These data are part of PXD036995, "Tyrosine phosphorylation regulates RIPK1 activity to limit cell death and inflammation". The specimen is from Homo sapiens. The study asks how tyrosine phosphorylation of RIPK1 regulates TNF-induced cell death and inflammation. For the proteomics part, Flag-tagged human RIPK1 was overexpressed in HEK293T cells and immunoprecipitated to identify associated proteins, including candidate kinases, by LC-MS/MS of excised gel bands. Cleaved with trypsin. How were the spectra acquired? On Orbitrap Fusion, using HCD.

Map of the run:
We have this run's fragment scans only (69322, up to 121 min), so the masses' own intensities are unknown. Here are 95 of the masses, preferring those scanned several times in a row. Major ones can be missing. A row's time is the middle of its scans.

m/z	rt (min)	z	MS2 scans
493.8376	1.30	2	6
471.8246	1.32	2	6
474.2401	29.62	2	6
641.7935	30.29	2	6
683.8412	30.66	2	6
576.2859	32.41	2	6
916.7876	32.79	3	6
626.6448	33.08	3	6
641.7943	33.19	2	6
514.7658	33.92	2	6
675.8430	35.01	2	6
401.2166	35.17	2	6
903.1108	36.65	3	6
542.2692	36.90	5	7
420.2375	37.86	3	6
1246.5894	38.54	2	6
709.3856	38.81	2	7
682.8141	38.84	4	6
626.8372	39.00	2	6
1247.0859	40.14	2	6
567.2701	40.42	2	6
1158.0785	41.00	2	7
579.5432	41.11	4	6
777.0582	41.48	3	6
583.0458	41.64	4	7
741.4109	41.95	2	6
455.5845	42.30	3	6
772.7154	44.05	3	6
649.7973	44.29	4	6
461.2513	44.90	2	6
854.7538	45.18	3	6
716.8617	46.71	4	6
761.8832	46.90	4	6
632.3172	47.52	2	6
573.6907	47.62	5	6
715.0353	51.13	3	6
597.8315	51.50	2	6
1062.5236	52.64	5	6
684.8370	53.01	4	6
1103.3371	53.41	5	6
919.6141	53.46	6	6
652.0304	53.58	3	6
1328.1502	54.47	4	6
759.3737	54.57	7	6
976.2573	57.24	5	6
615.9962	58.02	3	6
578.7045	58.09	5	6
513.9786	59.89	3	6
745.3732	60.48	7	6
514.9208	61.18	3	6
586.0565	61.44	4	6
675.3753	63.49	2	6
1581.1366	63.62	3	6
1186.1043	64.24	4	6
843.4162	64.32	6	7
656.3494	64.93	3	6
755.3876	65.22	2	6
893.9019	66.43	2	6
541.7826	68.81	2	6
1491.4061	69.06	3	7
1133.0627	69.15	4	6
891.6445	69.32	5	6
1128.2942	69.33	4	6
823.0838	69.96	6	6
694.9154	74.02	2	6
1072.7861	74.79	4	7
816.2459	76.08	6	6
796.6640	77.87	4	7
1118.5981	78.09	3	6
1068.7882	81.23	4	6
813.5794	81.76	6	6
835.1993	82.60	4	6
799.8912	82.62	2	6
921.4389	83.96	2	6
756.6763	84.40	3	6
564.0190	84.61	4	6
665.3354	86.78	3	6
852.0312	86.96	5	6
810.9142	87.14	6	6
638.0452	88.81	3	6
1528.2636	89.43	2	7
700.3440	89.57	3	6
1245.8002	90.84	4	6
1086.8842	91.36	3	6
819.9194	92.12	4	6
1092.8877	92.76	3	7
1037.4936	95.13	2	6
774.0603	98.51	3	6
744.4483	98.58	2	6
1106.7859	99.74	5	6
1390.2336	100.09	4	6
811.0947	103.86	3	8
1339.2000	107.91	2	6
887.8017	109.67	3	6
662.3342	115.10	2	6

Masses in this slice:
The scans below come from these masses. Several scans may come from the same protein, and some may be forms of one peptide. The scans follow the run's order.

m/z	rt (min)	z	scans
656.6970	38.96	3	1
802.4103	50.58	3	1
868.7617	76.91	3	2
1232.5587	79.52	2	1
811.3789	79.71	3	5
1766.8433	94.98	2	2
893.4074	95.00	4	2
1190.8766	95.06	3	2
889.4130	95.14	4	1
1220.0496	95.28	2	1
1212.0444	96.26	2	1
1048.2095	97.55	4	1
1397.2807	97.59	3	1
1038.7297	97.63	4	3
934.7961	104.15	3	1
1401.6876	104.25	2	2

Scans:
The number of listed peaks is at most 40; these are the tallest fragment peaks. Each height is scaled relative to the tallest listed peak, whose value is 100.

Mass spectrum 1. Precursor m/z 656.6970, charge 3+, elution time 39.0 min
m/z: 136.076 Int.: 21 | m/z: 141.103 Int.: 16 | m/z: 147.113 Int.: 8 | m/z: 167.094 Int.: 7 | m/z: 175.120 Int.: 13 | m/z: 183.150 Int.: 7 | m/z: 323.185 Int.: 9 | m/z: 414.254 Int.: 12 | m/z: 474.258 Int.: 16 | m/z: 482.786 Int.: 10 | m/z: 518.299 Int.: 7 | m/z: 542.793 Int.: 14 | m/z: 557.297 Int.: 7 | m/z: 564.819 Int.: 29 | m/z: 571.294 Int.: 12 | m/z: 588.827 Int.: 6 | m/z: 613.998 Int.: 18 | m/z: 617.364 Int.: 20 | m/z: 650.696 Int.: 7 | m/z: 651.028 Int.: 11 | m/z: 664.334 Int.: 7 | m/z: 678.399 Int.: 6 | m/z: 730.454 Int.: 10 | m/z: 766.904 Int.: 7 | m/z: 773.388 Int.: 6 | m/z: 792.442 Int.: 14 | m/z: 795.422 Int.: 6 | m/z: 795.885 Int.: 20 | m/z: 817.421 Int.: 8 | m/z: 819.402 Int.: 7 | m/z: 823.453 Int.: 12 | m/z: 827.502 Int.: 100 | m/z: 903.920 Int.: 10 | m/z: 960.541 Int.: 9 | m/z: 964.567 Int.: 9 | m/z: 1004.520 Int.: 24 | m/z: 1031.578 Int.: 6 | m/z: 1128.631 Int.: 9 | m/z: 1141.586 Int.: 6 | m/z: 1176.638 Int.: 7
Peaks accounted for: 827.502: y7, 1004.520: b8, 617.364: y5, 792.442: b6, 175.120: y1, 823.453: y14^2, 571.294: b9^2, 414.254: y7^2, 651.028: parent-NH3^3, 730.454: y6, 482.786: y8^2, 323.185: b2, 964.567: y8, 650.696: parent-H2O^3, 1176.638: y10, 766.904: y13^2, 518.299: y4, 1141.586: b9, 588.827: y10^2, 678.399: b5
ID: K[Carbamidomethyl]HLEINPDHPIVETLR
Certainty: 35%
Alternatives: KH[Carbamidomethyl]LEINPDHPIVETLR (30%); [Carbamidomethyl]-KHLEINPDHPIVETLR (5%)

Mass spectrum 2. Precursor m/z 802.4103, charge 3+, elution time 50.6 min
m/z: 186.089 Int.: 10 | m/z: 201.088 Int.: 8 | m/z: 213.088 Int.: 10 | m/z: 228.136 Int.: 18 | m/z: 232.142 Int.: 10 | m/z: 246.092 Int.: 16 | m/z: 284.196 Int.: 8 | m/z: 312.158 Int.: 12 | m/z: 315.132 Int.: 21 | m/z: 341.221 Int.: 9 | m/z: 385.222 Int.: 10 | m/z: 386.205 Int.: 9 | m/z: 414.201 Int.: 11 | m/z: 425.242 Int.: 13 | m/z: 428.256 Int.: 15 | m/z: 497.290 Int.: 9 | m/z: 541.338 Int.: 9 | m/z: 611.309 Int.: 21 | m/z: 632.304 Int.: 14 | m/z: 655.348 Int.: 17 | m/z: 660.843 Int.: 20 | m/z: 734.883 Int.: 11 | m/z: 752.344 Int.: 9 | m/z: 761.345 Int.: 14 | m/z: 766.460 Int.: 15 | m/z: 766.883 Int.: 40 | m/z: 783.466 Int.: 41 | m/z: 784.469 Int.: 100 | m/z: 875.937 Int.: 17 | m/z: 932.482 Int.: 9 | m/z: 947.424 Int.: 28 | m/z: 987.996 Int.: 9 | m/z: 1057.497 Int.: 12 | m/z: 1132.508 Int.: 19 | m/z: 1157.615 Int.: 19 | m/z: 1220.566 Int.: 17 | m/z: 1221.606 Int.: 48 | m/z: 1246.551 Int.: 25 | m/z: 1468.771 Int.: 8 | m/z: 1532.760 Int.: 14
Peaks accounted for: 1221.606: y10, 766.883: y13^2, 611.309: y10^2, 315.132: b4, 660.843: y11^2, 1157.615: y10-CH4SO, 655.348: b7, 875.937: y15^2, 1532.760: y13, 312.158: internal PDV, 734.883: y13-CH4SO^2, 414.201: b5, 385.222: y3, 186.089: b3, 987.996: y17-NH3^2, 386.205: a5, 932.482: y16^2, 341.221: internal VQI, 1468.771: y13-CH4SO
ID: GGAEVQIFAPDVPQM[Oxidation]HVIDHTK
Certainty: 90%

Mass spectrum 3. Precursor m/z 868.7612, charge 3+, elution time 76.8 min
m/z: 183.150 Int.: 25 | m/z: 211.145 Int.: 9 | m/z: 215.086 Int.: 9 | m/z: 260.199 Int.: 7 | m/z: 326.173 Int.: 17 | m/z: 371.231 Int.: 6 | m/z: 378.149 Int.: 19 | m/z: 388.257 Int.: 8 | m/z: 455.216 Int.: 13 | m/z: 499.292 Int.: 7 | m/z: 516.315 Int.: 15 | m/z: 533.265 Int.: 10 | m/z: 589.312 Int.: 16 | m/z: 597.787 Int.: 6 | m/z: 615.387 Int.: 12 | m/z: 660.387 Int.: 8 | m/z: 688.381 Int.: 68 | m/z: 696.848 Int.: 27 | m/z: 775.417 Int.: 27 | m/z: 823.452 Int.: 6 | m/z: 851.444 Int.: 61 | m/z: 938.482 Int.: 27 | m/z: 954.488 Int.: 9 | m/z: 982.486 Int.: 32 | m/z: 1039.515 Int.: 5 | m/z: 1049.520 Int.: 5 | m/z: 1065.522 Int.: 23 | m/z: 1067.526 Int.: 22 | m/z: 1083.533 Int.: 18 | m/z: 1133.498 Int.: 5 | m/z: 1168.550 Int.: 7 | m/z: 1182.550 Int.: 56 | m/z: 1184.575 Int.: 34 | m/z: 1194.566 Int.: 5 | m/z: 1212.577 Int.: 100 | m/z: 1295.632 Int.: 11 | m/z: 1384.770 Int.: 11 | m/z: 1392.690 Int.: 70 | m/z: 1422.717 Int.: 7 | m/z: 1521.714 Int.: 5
Peaks accounted for: 1212.577: b10, 1392.690: y11, 688.381: b6, 851.444: b7, 1182.550: y9, 1184.575: a10, 982.486: b8, 938.482: y7, 696.848: y11^2, 775.417: y6, 183.150: internal PI-CO, 1065.522: b9-H2O, 1067.526: y8, 1083.533: b9, 326.173: internal PID, 589.312: b5, 516.315: y4, 455.216: internal EPID, 615.387: y5, 1295.632: y10, 533.265: b9-H2O^2, 211.145: internal PI, 954.488: a8, 388.257: y3, 660.387: a6, 260.199: y2, 499.292: y4-NH3, 1422.717: b12, 823.452: a7, 597.787: b10-H2O^2, 371.231: y3-NH3, 1194.566: b10-H2O, 1049.520: y8-H2O
ID: RGFEVVYMTEPIDEYC[Carbamidomethyl]VQQLK
Certainty: 99%

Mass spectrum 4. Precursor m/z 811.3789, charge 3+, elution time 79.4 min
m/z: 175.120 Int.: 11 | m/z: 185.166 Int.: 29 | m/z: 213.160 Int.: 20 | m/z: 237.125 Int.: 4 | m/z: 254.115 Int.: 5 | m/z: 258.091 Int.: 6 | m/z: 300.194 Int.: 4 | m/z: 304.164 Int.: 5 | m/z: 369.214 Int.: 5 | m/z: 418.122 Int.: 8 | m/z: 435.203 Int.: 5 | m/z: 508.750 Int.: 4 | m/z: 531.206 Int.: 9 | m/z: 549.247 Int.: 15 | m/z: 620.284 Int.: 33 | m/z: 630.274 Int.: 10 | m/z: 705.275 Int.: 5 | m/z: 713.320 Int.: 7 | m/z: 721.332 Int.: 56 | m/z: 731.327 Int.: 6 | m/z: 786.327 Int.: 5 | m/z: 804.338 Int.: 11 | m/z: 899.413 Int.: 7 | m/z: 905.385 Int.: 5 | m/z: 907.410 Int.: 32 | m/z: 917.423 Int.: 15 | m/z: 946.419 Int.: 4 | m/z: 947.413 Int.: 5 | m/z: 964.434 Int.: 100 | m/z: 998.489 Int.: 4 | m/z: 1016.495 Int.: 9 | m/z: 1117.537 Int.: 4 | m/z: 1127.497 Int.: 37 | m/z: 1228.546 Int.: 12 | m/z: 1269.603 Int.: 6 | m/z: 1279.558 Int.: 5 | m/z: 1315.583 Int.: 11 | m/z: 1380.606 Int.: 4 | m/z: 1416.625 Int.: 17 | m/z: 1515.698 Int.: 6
Peaks accounted for: 964.434: y8, 721.332: y6, 1127.497: y9, 620.284: y5, 907.410: y7, 185.166: a2, 213.160: b2, 1416.625: y12, 917.423: b8, 549.247: y4, 1228.546: y10, 175.120: y1, 804.338: b7, 1315.583: y11, 630.274: internal PC[Carbamidomethyl]C[Carbamidomethyl]IV, 1016.495: b9, 531.206: internal PC[Carbamidomethyl]C[Carbamidomethyl]I, 418.122: internal PC[Carbamidomethyl]C[Carbamidomethyl], 899.413: b8-H2O, 258.091: internal PC[Carbamidomethyl], 1515.698: y13, 731.327: internal PC[Carbamidomethyl]C[Carbamidomethyl]IVT, 947.413: y8-NH3, 786.327: b7-H2O, 304.164: y2, 435.203: y3, 369.214: b4-H2O, 998.489: b9-H2O, 300.194: b3, 946.419: y8-H2O, 1117.537: b10
ID: LVSSPC[Carbamidomethyl]C[Carbamidomethyl]IVTSTYGWTANMER
Certainty: 99%

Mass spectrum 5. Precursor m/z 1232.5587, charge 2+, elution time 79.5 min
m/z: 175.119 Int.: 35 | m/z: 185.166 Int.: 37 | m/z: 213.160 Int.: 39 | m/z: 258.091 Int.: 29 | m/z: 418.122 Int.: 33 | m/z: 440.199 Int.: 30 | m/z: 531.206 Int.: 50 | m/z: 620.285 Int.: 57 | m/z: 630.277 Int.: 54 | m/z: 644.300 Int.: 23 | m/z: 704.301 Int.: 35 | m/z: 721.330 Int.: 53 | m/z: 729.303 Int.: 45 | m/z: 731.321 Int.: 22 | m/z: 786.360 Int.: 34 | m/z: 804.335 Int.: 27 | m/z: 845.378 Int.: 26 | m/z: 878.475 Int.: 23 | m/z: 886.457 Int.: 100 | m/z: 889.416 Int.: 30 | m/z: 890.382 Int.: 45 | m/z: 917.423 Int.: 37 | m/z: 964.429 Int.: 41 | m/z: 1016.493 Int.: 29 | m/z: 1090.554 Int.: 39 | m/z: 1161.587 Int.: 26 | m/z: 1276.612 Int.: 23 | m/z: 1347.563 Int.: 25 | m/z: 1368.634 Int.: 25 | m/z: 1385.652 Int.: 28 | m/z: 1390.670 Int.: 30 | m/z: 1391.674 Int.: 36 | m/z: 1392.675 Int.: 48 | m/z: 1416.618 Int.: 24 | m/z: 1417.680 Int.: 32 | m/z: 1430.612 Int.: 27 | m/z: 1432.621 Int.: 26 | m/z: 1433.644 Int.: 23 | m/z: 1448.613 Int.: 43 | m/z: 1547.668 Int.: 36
Peaks accounted for: none made
ID: no confident match

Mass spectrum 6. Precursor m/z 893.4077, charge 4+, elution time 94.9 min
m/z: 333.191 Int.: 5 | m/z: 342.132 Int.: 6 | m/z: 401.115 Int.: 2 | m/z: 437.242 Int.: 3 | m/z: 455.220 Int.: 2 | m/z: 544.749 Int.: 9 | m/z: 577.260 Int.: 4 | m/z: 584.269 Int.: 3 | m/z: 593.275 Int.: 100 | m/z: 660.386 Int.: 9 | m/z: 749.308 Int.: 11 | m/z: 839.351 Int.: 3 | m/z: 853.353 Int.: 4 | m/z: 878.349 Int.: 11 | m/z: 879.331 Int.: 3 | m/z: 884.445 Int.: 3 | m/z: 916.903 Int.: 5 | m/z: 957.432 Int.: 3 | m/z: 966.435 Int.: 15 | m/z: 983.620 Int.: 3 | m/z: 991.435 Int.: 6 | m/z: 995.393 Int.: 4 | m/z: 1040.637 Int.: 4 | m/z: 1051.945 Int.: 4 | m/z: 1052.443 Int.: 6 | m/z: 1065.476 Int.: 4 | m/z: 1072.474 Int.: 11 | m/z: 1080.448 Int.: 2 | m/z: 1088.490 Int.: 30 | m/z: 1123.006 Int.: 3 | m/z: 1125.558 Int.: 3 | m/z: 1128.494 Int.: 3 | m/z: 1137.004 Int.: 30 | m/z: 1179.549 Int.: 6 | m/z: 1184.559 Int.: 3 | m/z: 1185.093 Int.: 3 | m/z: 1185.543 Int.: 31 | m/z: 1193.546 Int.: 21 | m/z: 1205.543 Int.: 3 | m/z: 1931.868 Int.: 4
Peaks accounted for: 593.275: y11^2, 1185.543: y11, 1088.490: y10, 749.308: y7, 878.349: y8, 544.749: y10^2, 991.435: y9, 342.132: internal PDE, 333.191: y3, 577.260: y5, 1931.868: b19, 437.242: internal EIPP, 584.269: y11-H2O^2
ID: LGLGIDEDEVAAEEPNAAVPDEIPPLEGDEDASR and a potassium ion in place of a proton (+37.956 Da), position not fixed by the fragments
Certainty: 40%

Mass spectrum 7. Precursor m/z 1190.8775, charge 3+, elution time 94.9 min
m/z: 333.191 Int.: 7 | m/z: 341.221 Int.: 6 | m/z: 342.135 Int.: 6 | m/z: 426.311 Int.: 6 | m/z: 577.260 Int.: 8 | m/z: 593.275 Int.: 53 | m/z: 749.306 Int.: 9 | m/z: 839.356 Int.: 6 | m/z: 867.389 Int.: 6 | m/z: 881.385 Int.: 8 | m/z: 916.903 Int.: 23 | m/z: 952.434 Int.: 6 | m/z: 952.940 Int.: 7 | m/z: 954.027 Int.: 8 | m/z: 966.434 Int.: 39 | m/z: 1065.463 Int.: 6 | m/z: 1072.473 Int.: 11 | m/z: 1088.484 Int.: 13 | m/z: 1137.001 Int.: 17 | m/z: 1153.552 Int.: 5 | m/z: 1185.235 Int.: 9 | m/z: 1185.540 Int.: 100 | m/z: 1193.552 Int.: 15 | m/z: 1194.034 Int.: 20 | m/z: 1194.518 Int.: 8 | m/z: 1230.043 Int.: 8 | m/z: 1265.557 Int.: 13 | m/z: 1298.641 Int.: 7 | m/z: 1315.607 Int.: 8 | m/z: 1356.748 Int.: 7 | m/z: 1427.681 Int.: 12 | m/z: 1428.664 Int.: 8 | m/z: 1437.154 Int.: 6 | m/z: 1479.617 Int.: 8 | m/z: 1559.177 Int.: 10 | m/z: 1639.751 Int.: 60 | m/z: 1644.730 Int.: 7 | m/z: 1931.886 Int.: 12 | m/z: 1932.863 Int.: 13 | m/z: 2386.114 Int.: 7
Peaks accounted for: 1185.540: y11, 1639.751: y15, 593.275: y11^2, 1088.484: y10, 1265.557: y24^2, 1931.886: b19, 1427.681: y13, 1559.177: y29^2, 749.306: y7, 1194.518: y22^2, 1479.617: b14, 1230.043: y23^2, 577.260: y5, 1298.641: y12, 333.191: y3, 2386.114: b23, 341.221: b4
ID: LGLGIDEDEVAAEEPNAAVPDEIPPLEGDEDASR with a potassium ion in place of a proton (+37.956 Da); the site is not settled
Certainty: 40%

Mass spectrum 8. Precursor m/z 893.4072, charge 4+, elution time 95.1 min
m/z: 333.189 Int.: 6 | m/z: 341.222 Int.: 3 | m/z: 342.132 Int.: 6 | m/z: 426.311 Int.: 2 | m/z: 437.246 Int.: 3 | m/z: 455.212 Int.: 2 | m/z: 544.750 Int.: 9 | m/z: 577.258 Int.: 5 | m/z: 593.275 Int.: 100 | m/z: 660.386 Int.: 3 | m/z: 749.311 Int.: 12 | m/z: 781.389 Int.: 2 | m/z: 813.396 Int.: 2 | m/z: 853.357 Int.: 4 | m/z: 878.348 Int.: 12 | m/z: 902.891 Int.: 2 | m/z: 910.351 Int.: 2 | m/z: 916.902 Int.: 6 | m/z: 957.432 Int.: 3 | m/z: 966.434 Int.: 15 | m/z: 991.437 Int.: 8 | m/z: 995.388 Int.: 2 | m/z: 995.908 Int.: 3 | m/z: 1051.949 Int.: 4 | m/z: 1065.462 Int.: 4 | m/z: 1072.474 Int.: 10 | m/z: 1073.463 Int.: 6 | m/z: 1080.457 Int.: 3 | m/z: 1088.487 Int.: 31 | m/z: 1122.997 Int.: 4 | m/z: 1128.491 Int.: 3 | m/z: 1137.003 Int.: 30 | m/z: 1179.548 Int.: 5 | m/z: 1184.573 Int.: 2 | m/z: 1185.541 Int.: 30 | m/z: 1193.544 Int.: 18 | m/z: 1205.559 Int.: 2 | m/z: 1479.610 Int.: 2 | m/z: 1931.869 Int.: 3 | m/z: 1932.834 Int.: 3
Peaks accounted for: 593.275: y11^2, 1088.487: y10, 1185.541: y11, 749.311: y7, 878.348: y8, 544.750: y10^2, 991.437: y9, 333.189: y3, 342.132: internal PDE, 577.258: y5, 1931.869: b19, 341.222: b4, 455.212: internal PDEI, 1479.610: b14, 813.396: b8
ID: LGLGIDEDEVAAEEPNAAVPDEIPPLEGDEDASR and a calcium ion in place of two protons (+37.947 Da), position not fixed by the fragments
Certainty: 40%

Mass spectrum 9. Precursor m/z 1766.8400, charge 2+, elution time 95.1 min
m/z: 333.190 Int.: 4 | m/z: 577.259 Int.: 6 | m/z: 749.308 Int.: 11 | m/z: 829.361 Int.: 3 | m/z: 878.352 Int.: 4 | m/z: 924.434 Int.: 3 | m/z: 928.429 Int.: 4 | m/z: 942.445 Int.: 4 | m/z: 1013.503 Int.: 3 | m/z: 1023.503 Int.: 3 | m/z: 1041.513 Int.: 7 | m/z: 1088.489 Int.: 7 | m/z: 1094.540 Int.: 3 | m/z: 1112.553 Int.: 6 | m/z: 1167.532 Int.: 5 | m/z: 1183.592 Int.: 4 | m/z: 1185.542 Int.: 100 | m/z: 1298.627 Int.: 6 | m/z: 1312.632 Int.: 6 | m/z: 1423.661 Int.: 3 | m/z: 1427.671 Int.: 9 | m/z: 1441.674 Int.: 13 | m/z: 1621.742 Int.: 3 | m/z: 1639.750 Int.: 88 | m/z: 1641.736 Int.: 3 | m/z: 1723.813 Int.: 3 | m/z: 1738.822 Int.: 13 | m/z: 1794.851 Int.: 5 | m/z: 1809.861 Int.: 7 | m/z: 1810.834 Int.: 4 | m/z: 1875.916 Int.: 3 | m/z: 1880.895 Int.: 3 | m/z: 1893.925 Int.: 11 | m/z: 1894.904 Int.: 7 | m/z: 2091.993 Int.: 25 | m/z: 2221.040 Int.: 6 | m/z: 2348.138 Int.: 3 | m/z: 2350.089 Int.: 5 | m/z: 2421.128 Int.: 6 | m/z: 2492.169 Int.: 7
Peaks accounted for: 1185.542: y11, 1639.750: y15, 2091.993: y20, 1441.674: b14, 1738.822: y16, 1893.925: b19, 749.308: y7, 1427.671: y13, 1088.489: y10, 1809.861: y17, 1041.513: b10, 2492.169: y24, 1298.627: y12, 2421.128: y23, 2221.040: y21, 1312.632: b13, 577.259: y5, 1112.553: b11, 2350.089: y22, 1167.532: y11-H2O, 1794.851: b18, 333.190: y3, 1183.592: b12, 942.445: b9, 878.352: y8, 924.434: b9-H2O, 1880.895: y18, 2348.138: b23, 1723.813: b17, 1023.503: b10-H2O, 1423.661: b14-H2O, 1621.742: y15-H2O, 1875.916: b19-H2O, 1094.540: b11-H2O
ID: LGLGIDEDEVAAEEPNAAVPDEIPPLEGDEDASR
Certainty: 99%

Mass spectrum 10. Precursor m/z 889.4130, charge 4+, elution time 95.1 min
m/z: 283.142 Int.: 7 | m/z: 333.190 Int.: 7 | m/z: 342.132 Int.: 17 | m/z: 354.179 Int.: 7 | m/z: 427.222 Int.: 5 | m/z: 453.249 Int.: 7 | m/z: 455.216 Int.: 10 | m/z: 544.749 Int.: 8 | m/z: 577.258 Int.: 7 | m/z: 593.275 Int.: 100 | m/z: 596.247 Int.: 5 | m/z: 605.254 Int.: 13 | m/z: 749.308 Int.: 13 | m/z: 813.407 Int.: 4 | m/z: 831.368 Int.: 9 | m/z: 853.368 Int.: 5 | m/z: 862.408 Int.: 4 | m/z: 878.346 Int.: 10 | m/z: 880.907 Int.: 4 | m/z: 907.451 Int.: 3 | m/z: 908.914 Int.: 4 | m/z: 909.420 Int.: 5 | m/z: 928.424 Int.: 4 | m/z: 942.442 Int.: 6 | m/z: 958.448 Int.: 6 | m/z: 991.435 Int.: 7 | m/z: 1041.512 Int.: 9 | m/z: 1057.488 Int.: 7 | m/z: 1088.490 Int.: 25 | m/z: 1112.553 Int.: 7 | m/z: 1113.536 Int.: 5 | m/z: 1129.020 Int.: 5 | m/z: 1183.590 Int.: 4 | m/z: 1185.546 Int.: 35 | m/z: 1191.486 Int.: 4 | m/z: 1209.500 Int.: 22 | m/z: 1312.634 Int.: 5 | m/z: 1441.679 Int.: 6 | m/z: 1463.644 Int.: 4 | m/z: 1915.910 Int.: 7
Peaks accounted for: 593.275: y11^2, 1185.546: y11, 1088.490: y10, 749.308: y7, 878.346: y8, 831.368: y15^2, 1041.512: b10, 544.749: y10^2, 991.435: y9, 283.142: internal PNA, 354.179: internal PNAA, 1057.488: y20^2, 1112.553: b11, 453.249: internal PNAAV, 577.258: y5, 333.190: y3, 1441.679: b14, 942.442: b9, 1312.634: b13, 813.407: b8, 1183.590: b12, 880.907: y16^2
ID: LGLGIDEDEVAAEEPNAAVPDEIPPLEGDEDASR plus a sodium ion in place of a proton (+21.982 Da), site not determined
Certainty: 40%

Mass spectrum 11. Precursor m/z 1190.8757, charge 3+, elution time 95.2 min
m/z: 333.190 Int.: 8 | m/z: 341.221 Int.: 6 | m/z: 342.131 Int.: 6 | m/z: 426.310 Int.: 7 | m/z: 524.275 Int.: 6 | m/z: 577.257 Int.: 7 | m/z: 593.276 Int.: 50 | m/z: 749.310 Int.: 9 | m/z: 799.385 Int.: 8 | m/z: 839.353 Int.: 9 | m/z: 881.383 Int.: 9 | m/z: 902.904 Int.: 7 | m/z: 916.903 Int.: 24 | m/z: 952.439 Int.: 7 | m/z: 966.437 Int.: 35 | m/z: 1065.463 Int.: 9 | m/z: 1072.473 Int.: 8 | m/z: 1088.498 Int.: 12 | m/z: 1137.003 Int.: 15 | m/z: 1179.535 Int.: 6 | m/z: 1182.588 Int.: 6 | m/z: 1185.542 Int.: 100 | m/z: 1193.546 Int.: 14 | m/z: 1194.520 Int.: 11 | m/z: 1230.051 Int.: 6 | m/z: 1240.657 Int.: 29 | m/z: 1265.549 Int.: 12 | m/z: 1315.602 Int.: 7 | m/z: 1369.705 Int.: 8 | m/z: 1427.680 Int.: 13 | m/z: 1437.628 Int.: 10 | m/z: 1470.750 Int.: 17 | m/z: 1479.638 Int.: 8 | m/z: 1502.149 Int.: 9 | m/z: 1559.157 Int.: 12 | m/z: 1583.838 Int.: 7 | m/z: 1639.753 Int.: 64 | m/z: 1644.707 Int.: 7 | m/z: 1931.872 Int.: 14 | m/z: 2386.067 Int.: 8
Peaks accounted for: 1185.542: y11, 1639.753: y15, 593.276: y11^2, 1931.872: b19, 1427.680: y13, 1265.549: y24^2, 1088.498: y10, 1559.157: y29^2, 1194.520: y22^2, 749.310: y7, 333.190: y3, 2386.067: b23, 1479.638: b14, 577.257: y5, 341.221: b4, 342.131: internal PDE, 1230.051: y23^2
ID: LGLGIDEDEVAAEEPNAAVPDEIPPLEGDEDASR plus a calcium ion in place of two protons (+37.947 Da), site not determined
Certainty: 40%

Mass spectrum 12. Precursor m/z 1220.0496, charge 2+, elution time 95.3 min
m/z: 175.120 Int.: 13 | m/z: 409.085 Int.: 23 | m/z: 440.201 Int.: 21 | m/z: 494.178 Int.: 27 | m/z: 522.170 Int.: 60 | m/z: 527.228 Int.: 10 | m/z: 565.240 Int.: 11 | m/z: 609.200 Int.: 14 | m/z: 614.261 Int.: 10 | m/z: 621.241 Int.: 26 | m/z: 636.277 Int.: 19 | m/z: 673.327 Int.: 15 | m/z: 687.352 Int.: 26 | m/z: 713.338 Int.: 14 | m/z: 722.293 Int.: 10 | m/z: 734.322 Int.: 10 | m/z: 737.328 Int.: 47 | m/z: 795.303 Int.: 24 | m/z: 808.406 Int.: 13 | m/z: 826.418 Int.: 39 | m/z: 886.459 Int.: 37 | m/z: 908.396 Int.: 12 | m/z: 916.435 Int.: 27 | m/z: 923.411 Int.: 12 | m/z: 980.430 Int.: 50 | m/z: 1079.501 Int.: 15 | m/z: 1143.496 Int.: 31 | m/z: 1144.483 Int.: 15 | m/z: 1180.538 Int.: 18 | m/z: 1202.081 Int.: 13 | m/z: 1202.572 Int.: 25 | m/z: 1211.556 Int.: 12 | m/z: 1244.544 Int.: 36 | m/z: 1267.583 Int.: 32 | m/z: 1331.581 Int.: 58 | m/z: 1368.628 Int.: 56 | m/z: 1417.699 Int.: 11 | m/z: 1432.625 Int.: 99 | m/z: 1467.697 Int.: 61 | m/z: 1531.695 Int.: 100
Peaks accounted for: 1531.695: y13, 1432.625: y12, 1467.697: y13-CH4SO, 522.170: internal PC[Carbamidomethyl]C[Trioxidation]I, 1331.581: y11, 1368.628: y12-CH4SO, 980.430: y8, 737.328: y6, 1244.544: y10, 1267.583: y11-CH4SO, 1143.496: y9, 916.435: y8-CH4SO, 621.241: internal PC[Carbamidomethyl]C[Trioxidation]IV, 795.303: b7, 409.085: internal PC[Carbamidomethyl]C[Trioxidation], 636.277: y5, 1180.538: y10-CH4SO, 1079.501: y9-CH4SO, 673.327: y6-CH4SO, 175.120: y1, 923.411: y7, 908.396: b8, 565.240: y4, 614.261: y10-NH3^2, 722.293: internal PC[Carbamidomethyl]C[Trioxidation]IVT
ID: LVSSPC[Carbamidomethyl]C[Trioxidation]IVTSTYGWTANM[Oxidation]ER
Certainty: 80%

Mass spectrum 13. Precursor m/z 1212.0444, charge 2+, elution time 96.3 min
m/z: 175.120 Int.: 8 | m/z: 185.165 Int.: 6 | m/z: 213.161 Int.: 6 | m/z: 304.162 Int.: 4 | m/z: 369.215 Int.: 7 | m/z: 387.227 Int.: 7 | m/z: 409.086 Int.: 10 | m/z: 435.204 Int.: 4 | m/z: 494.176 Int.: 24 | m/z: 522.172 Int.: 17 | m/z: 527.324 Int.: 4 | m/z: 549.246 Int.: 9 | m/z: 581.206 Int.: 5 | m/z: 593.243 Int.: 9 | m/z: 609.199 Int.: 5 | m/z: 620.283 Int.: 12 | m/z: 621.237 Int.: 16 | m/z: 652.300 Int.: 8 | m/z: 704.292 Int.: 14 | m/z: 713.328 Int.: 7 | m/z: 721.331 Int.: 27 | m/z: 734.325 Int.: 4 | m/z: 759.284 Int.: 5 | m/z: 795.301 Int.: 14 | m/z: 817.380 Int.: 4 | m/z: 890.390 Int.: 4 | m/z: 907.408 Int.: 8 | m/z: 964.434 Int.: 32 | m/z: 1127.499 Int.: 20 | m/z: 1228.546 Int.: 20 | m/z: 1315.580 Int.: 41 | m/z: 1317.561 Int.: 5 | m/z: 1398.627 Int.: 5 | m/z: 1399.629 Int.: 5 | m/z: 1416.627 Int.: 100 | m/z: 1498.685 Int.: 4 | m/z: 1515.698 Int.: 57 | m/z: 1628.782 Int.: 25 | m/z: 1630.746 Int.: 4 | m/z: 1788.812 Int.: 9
Against scan 4, the neutral mass is about 9.04 Da lighter. The peaks in common include scan 4's y6, y7, y8, y9, y10, y11, y12 and y13. Moved by the same mass: that scan's b7 to 795.301.
Peaks accounted for: 1416.627: y12, 1515.698: y13, 1315.580: y11, 964.434: y8, 721.331: y6, 1628.782: y14, 1127.499: y9, 1228.546: y10, 522.172: internal PC[Trioxidation]C[Carbamidomethyl]I, 621.237: internal PC[Trioxidation]C[Carbamidomethyl]IV, 795.301: b7, 620.283: y5, 409.086: internal PC[Trioxidation]C[Carbamidomethyl], 1788.812: y15, 549.246: y4, 907.408: y7, 175.120: y1, 369.215: b4-H2O, 387.227: b4, 213.161: b2, 185.165: a2, 1399.629: y12-H2O+i, 1398.627: y12-H2O, 304.162: y2, 435.204: y3
ID: LVSSPC[Trioxidation]C[Carbamidomethyl]IVTSTYGWTANMER
Certainty: 90%

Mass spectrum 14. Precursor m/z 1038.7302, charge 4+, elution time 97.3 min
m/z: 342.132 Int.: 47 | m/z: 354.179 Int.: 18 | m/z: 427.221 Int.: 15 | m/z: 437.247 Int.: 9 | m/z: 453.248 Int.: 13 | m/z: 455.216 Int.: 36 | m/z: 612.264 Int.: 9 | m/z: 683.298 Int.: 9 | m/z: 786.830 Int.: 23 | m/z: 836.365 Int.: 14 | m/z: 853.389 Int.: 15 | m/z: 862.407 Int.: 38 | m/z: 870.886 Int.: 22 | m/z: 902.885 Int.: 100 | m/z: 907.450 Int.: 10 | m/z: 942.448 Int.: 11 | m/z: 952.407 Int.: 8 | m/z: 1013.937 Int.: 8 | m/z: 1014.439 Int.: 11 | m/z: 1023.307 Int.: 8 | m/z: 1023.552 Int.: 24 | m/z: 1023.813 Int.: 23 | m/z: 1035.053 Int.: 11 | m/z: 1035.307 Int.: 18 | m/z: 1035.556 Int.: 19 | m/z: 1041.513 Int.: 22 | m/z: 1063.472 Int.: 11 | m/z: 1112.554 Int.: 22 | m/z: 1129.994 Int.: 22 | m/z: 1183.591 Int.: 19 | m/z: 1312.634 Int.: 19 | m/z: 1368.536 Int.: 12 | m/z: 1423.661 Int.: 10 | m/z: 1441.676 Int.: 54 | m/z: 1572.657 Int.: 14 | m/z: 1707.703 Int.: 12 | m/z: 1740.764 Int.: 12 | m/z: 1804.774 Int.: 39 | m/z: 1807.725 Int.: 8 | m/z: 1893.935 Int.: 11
Compared with scan 9, the neutral mass is about 619.23 Da heavier. Shared peaks include scan 9's b9, b10, b11, b12, b13, b14 and b19. Moved by the same mass: scan 9's y3 to 952.407 (y8 here), y7 to 1368.536 (y12 here), y10 to 1707.703 (y15 here), y11 to 1804.774 (y16 here).
Peaks accounted for: 902.885: y16^2, 1441.676: b14, 342.132: internal PDE, 1804.774: y16, 455.216: internal PDEI, 1041.513: b10, 1112.554: b11, 870.886: y16-CH4SO^2, 1129.994: y20^2, 1183.591: b12, 1312.634: b13, 354.179: internal PNAA, 453.248: internal PNAAV, 1368.536: y12, 1740.764: y16-CH4SO, 1707.703: y15, 1893.935: b19, 942.448: b9, 1423.661: b14-H2O, 952.407: y8
ID: LGLGIDEDEVAAEEPNAAVPDEIPPLEGDEDASRM[Oxidation]EEVD
Certainty: 90%

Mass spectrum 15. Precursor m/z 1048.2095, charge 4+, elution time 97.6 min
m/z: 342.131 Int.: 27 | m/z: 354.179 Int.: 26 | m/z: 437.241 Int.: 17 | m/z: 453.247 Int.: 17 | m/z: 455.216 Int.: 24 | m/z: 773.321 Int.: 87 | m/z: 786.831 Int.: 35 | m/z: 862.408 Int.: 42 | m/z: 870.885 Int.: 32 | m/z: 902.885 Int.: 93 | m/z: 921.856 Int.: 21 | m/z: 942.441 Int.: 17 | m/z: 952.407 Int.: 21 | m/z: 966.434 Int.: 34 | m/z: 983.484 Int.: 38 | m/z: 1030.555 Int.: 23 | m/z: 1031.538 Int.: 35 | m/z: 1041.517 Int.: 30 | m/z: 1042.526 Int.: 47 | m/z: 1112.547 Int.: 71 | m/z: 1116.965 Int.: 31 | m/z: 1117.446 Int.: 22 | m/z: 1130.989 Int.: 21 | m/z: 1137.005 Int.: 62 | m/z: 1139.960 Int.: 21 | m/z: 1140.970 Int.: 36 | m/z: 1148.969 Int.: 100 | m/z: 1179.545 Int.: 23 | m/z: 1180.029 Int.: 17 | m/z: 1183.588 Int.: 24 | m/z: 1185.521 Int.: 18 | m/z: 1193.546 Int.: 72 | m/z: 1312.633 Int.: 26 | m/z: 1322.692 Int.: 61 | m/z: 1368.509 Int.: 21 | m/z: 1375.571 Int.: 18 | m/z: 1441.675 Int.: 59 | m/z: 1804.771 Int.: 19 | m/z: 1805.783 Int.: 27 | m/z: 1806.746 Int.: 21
Peaks accounted for: 1148.969: y20^2, 902.885: y16^2, 1112.547: b11, 1441.675: b14, 870.885: y16-CH4SO^2, 1116.965: y20-CH4SO^2, 1041.517: b10, 1805.783: y16+i, 1312.633: b13, 354.179: internal PNAA, 1183.588: b12, 1368.509: y12, 952.407: y8, 1139.960: y20-H2O^2, 1804.771: y16, 437.241: internal EIPP, 453.247: internal PNAAV, 942.441: b9
ID: LGLGIDEDEVAAEEPNAAVPDEIPPLEGDEDASRM[Oxidation]EEVD with a potassium ion in place of a proton (+37.956 Da); the site is not settled
Certainty: 40%

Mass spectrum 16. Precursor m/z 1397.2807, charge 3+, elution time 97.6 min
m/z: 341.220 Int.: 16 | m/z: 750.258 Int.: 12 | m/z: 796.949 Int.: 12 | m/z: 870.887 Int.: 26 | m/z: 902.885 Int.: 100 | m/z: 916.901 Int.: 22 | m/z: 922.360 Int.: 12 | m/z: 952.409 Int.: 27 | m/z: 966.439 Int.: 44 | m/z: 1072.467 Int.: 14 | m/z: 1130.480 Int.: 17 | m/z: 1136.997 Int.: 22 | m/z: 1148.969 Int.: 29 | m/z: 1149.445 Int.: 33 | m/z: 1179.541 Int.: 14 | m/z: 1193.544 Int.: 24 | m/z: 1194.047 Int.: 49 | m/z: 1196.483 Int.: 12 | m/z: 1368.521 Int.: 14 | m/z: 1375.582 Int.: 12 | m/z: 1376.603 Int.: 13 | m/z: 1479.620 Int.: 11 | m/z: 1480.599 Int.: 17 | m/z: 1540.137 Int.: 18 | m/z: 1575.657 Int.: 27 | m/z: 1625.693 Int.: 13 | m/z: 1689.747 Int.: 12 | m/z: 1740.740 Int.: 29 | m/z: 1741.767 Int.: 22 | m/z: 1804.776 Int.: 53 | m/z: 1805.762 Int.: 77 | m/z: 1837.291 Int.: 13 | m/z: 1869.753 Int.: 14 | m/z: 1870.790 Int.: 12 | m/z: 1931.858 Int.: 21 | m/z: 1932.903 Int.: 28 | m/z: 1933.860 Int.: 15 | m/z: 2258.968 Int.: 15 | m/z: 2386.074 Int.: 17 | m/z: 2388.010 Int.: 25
Peaks accounted for: 902.885: y16^2, 1804.776: y16, 952.409: y8, 870.887: y16-CH4SO^2, 1931.858: b19, 2386.074: b23, 341.220: b4, 2258.968: y20, 1368.521: y12, 1072.467: y19-H2O^2, 1196.483: y10, 1479.620: b14
ID: LGLGIDEDEVAAEEPNAAVPDEIPPLEGDEDASRM[Oxidation]EEVD + a calcium ion in place of two protons (+37.947 Da) (site open)
Certainty: 40%

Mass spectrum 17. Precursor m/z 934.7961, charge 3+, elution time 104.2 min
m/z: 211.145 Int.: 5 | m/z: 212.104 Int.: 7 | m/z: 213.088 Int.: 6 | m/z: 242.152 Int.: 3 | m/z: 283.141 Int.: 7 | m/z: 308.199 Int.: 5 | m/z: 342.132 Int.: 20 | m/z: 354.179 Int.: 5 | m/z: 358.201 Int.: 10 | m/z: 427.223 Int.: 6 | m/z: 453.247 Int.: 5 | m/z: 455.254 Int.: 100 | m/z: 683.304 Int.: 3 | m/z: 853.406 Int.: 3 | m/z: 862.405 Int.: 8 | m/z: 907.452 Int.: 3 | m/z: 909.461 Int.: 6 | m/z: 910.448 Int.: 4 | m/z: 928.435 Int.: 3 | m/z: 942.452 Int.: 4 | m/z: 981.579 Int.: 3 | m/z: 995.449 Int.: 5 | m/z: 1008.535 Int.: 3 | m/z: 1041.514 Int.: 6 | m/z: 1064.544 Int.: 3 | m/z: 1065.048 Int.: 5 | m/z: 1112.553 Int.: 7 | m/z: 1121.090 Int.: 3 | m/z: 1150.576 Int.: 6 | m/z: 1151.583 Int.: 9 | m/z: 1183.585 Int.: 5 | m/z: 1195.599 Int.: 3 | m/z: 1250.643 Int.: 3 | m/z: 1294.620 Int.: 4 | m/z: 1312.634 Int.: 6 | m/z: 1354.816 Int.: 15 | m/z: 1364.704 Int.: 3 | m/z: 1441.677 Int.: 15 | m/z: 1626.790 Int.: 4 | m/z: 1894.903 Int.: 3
Compared with scan 9, the neutral mass is about 730.30 Da lighter. The peaks in common include scan 9's b9, b10, b11, b12, b13 and b14. Moved by the same mass: that scan's y11 to 455.254 (y4 here), y15 to 909.461 (y8 here), y16 to 1008.535 (y9 here).
Peaks accounted for: 455.254: y4, 342.132: internal PDE, 1441.677: b14, 358.201: y3, 283.141: internal PNA, 1112.553: b11, 212.104: internal PN, 213.088: internal PD, 1312.634: b13, 909.461: y8, 1041.514: b10, 354.179: internal PNAA, 453.247: internal PNAAV, 1183.585: b12, 211.145: internal IP, 308.199: internal IPP, 1294.620: b13-H2O, 942.452: b9, 1008.535: y9, 242.152: internal VAA
ID: LGLGIDEDEVAAEEPNAAVPDEIPPLE
Certainty: 90%

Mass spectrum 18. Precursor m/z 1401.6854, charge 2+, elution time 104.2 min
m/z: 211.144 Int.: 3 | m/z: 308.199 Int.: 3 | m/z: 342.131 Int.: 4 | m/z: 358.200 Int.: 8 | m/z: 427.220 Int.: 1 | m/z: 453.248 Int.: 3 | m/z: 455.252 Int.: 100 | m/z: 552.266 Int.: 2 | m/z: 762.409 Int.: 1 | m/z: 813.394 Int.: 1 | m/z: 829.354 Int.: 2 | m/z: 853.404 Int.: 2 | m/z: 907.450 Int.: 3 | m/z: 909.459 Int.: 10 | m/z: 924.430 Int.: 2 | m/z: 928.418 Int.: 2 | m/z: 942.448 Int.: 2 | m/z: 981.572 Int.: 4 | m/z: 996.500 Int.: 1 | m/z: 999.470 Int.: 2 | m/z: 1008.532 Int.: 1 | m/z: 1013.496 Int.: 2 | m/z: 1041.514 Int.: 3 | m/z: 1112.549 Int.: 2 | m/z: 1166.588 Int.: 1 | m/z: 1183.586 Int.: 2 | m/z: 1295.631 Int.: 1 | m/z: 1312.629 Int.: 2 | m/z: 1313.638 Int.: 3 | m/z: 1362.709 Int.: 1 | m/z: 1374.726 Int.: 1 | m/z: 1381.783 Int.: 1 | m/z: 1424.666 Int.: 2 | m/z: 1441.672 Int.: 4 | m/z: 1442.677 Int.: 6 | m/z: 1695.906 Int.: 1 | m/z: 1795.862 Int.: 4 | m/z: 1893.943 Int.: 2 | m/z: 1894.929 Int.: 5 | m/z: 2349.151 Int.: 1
The same neutral mass as scan 17, in a different charge state and at about the same time. Recurring here: that scan's b11, b12, b13, b14, y3, y4, y8 and y9.
Peaks accounted for: 455.252: y4, 909.459: y8, 358.200: y3, 1442.677: b14+i, 1441.672: b14, 342.131: internal PDE, 1041.514: b10, 308.199: internal IPP, 211.144: internal IP, 1313.638: b13+i, 453.248: internal PNAAV, 1112.549: b11, 1312.629: b13, 1183.586: b12, 552.266: internal PDEIP, 942.448: b9, 924.430: b9-H2O, 1008.532: y9, 813.394: b8
ID: LGLGIDEDEVAAEEPNAAVPDEIPPLE
Certainty: 90%

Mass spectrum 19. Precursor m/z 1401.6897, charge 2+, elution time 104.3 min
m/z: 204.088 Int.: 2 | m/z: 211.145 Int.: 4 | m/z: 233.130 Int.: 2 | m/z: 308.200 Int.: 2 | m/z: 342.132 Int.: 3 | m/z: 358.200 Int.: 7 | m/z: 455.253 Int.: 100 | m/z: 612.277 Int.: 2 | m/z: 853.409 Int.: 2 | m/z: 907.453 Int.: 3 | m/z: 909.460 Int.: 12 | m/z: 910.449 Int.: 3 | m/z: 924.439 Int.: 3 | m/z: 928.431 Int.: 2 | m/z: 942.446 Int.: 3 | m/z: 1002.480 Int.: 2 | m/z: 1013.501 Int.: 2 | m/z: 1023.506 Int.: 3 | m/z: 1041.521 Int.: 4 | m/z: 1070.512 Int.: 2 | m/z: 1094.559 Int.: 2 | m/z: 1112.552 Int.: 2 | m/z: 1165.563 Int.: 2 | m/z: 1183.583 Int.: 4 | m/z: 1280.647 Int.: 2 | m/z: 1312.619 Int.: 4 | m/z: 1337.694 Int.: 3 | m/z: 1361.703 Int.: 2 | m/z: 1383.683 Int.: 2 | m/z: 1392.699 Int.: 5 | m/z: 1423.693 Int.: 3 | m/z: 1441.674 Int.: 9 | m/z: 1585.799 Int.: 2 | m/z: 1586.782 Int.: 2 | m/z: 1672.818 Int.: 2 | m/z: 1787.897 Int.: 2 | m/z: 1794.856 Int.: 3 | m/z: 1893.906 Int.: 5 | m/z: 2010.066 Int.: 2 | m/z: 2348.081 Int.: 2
Same neutral mass as scan 17, at another charge and at about the same time. Recurring here: scan 17's b10, b11, b12, b13, b14, y3, y4 and y8.
Peaks accounted for: 455.253: y4, 909.460: y8, 1441.674: b14, 358.200: y3, 1893.906: b19, 1392.699: parent-H2O^2, 1041.521: b10, 1183.583: b12, 211.145: internal IP, 1312.619: b13, 342.132: internal PDE, 1023.506: b10-H2O, 924.439: b9-H2O, 1794.856: b18, 942.446: b9, 1112.552: b11, 1165.563: b12-H2O, 308.200: internal IPP, 1361.703: y13, 1672.818: y16-H2O
ID: LGLGIDEDEVAAEEPNAAVPDEIPPLE
Certainty: 90%

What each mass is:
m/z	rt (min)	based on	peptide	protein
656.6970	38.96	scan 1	K[Carbamidomethyl]HLEINPDHPIVETLR (only a guess)	HSP90AB1, if the peptide is right
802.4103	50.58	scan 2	GGAEVQIFAPDVPQM[Oxidation]HVIDHTK	GATD3
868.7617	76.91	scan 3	RGFEVVYMTEPIDEYC[Carbamidomethyl]VQQLK	HSP90AB1
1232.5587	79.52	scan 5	unknown	-
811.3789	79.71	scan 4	LVSSPC[Carbamidomethyl]C[Carbamidomethyl]IVTSTYGWTANMER	HSP90AB1
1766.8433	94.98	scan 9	LGLGIDEDEVAAEEPNAAVPDEIPPLEGDEDASR	HSP90AB1
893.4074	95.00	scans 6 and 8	LGLGIDEDEVAAEEPNAAVPDEIPPLEGDEDASR plus a calcium ion in place of two protons (+37.947 Da), site not determined (only a guess)	HSP90AB1, if the peptide is right
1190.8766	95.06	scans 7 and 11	LGLGIDEDEVAAEEPNAAVPDEIPPLEGDEDASR + a potassium ion in place of a proton (+37.956 Da) (site open) (only a guess)	HSP90AB1, if the peptide is right
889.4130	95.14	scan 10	LGLGIDEDEVAAEEPNAAVPDEIPPLEGDEDASR + a sodium ion in place of a proton (+21.982 Da) (site open) (only a guess)	HSP90AB1, if the peptide is right
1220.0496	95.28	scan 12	LVSSPC[Carbamidomethyl]C[Trioxidation]IVTSTYGWTANM[Oxidation]ER (uncertain)	HSP90AB1, if the peptide is right
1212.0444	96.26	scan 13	LVSSPC[Trioxidation]C[Carbamidomethyl]IVTSTYGWTANMER	HSP90AB1
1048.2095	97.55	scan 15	LGLGIDEDEVAAEEPNAAVPDEIPPLEGDEDASRM[Oxidation]EEVD with a potassium ion in place of a proton (+37.956 Da); the site is not settled (only a guess)	HSP90AB1, if the peptide is right
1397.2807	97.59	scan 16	LGLGIDEDEVAAEEPNAAVPDEIPPLEGDEDASRM[Oxidation]EEVD and a calcium ion in place of two protons (+37.947 Da), position not fixed by the fragments (only a guess)	HSP90AB1, if the peptide is right
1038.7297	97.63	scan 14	LGLGIDEDEVAAEEPNAAVPDEIPPLEGDEDASRM[Oxidation]EEVD	HSP90AB1
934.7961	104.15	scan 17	LGLGIDEDEVAAEEPNAAVPDEIPPLE	HSP90AB1
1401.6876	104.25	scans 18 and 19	LGLGIDEDEVAAEEPNAAVPDEIPPLE	HSP90AB1

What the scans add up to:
- Scans 3, 4, 9, 13, 14, 17, 18 and 19: 5 peptides of Heat shock protein HSP 90-beta (HSP90AB1, P08238). These scans cover residues 506-526, 584-604 and 686-724 of its 724 residues. Scans 1, 6, 7, 8, 10, 11, 12, 15 and 16 may belong here too.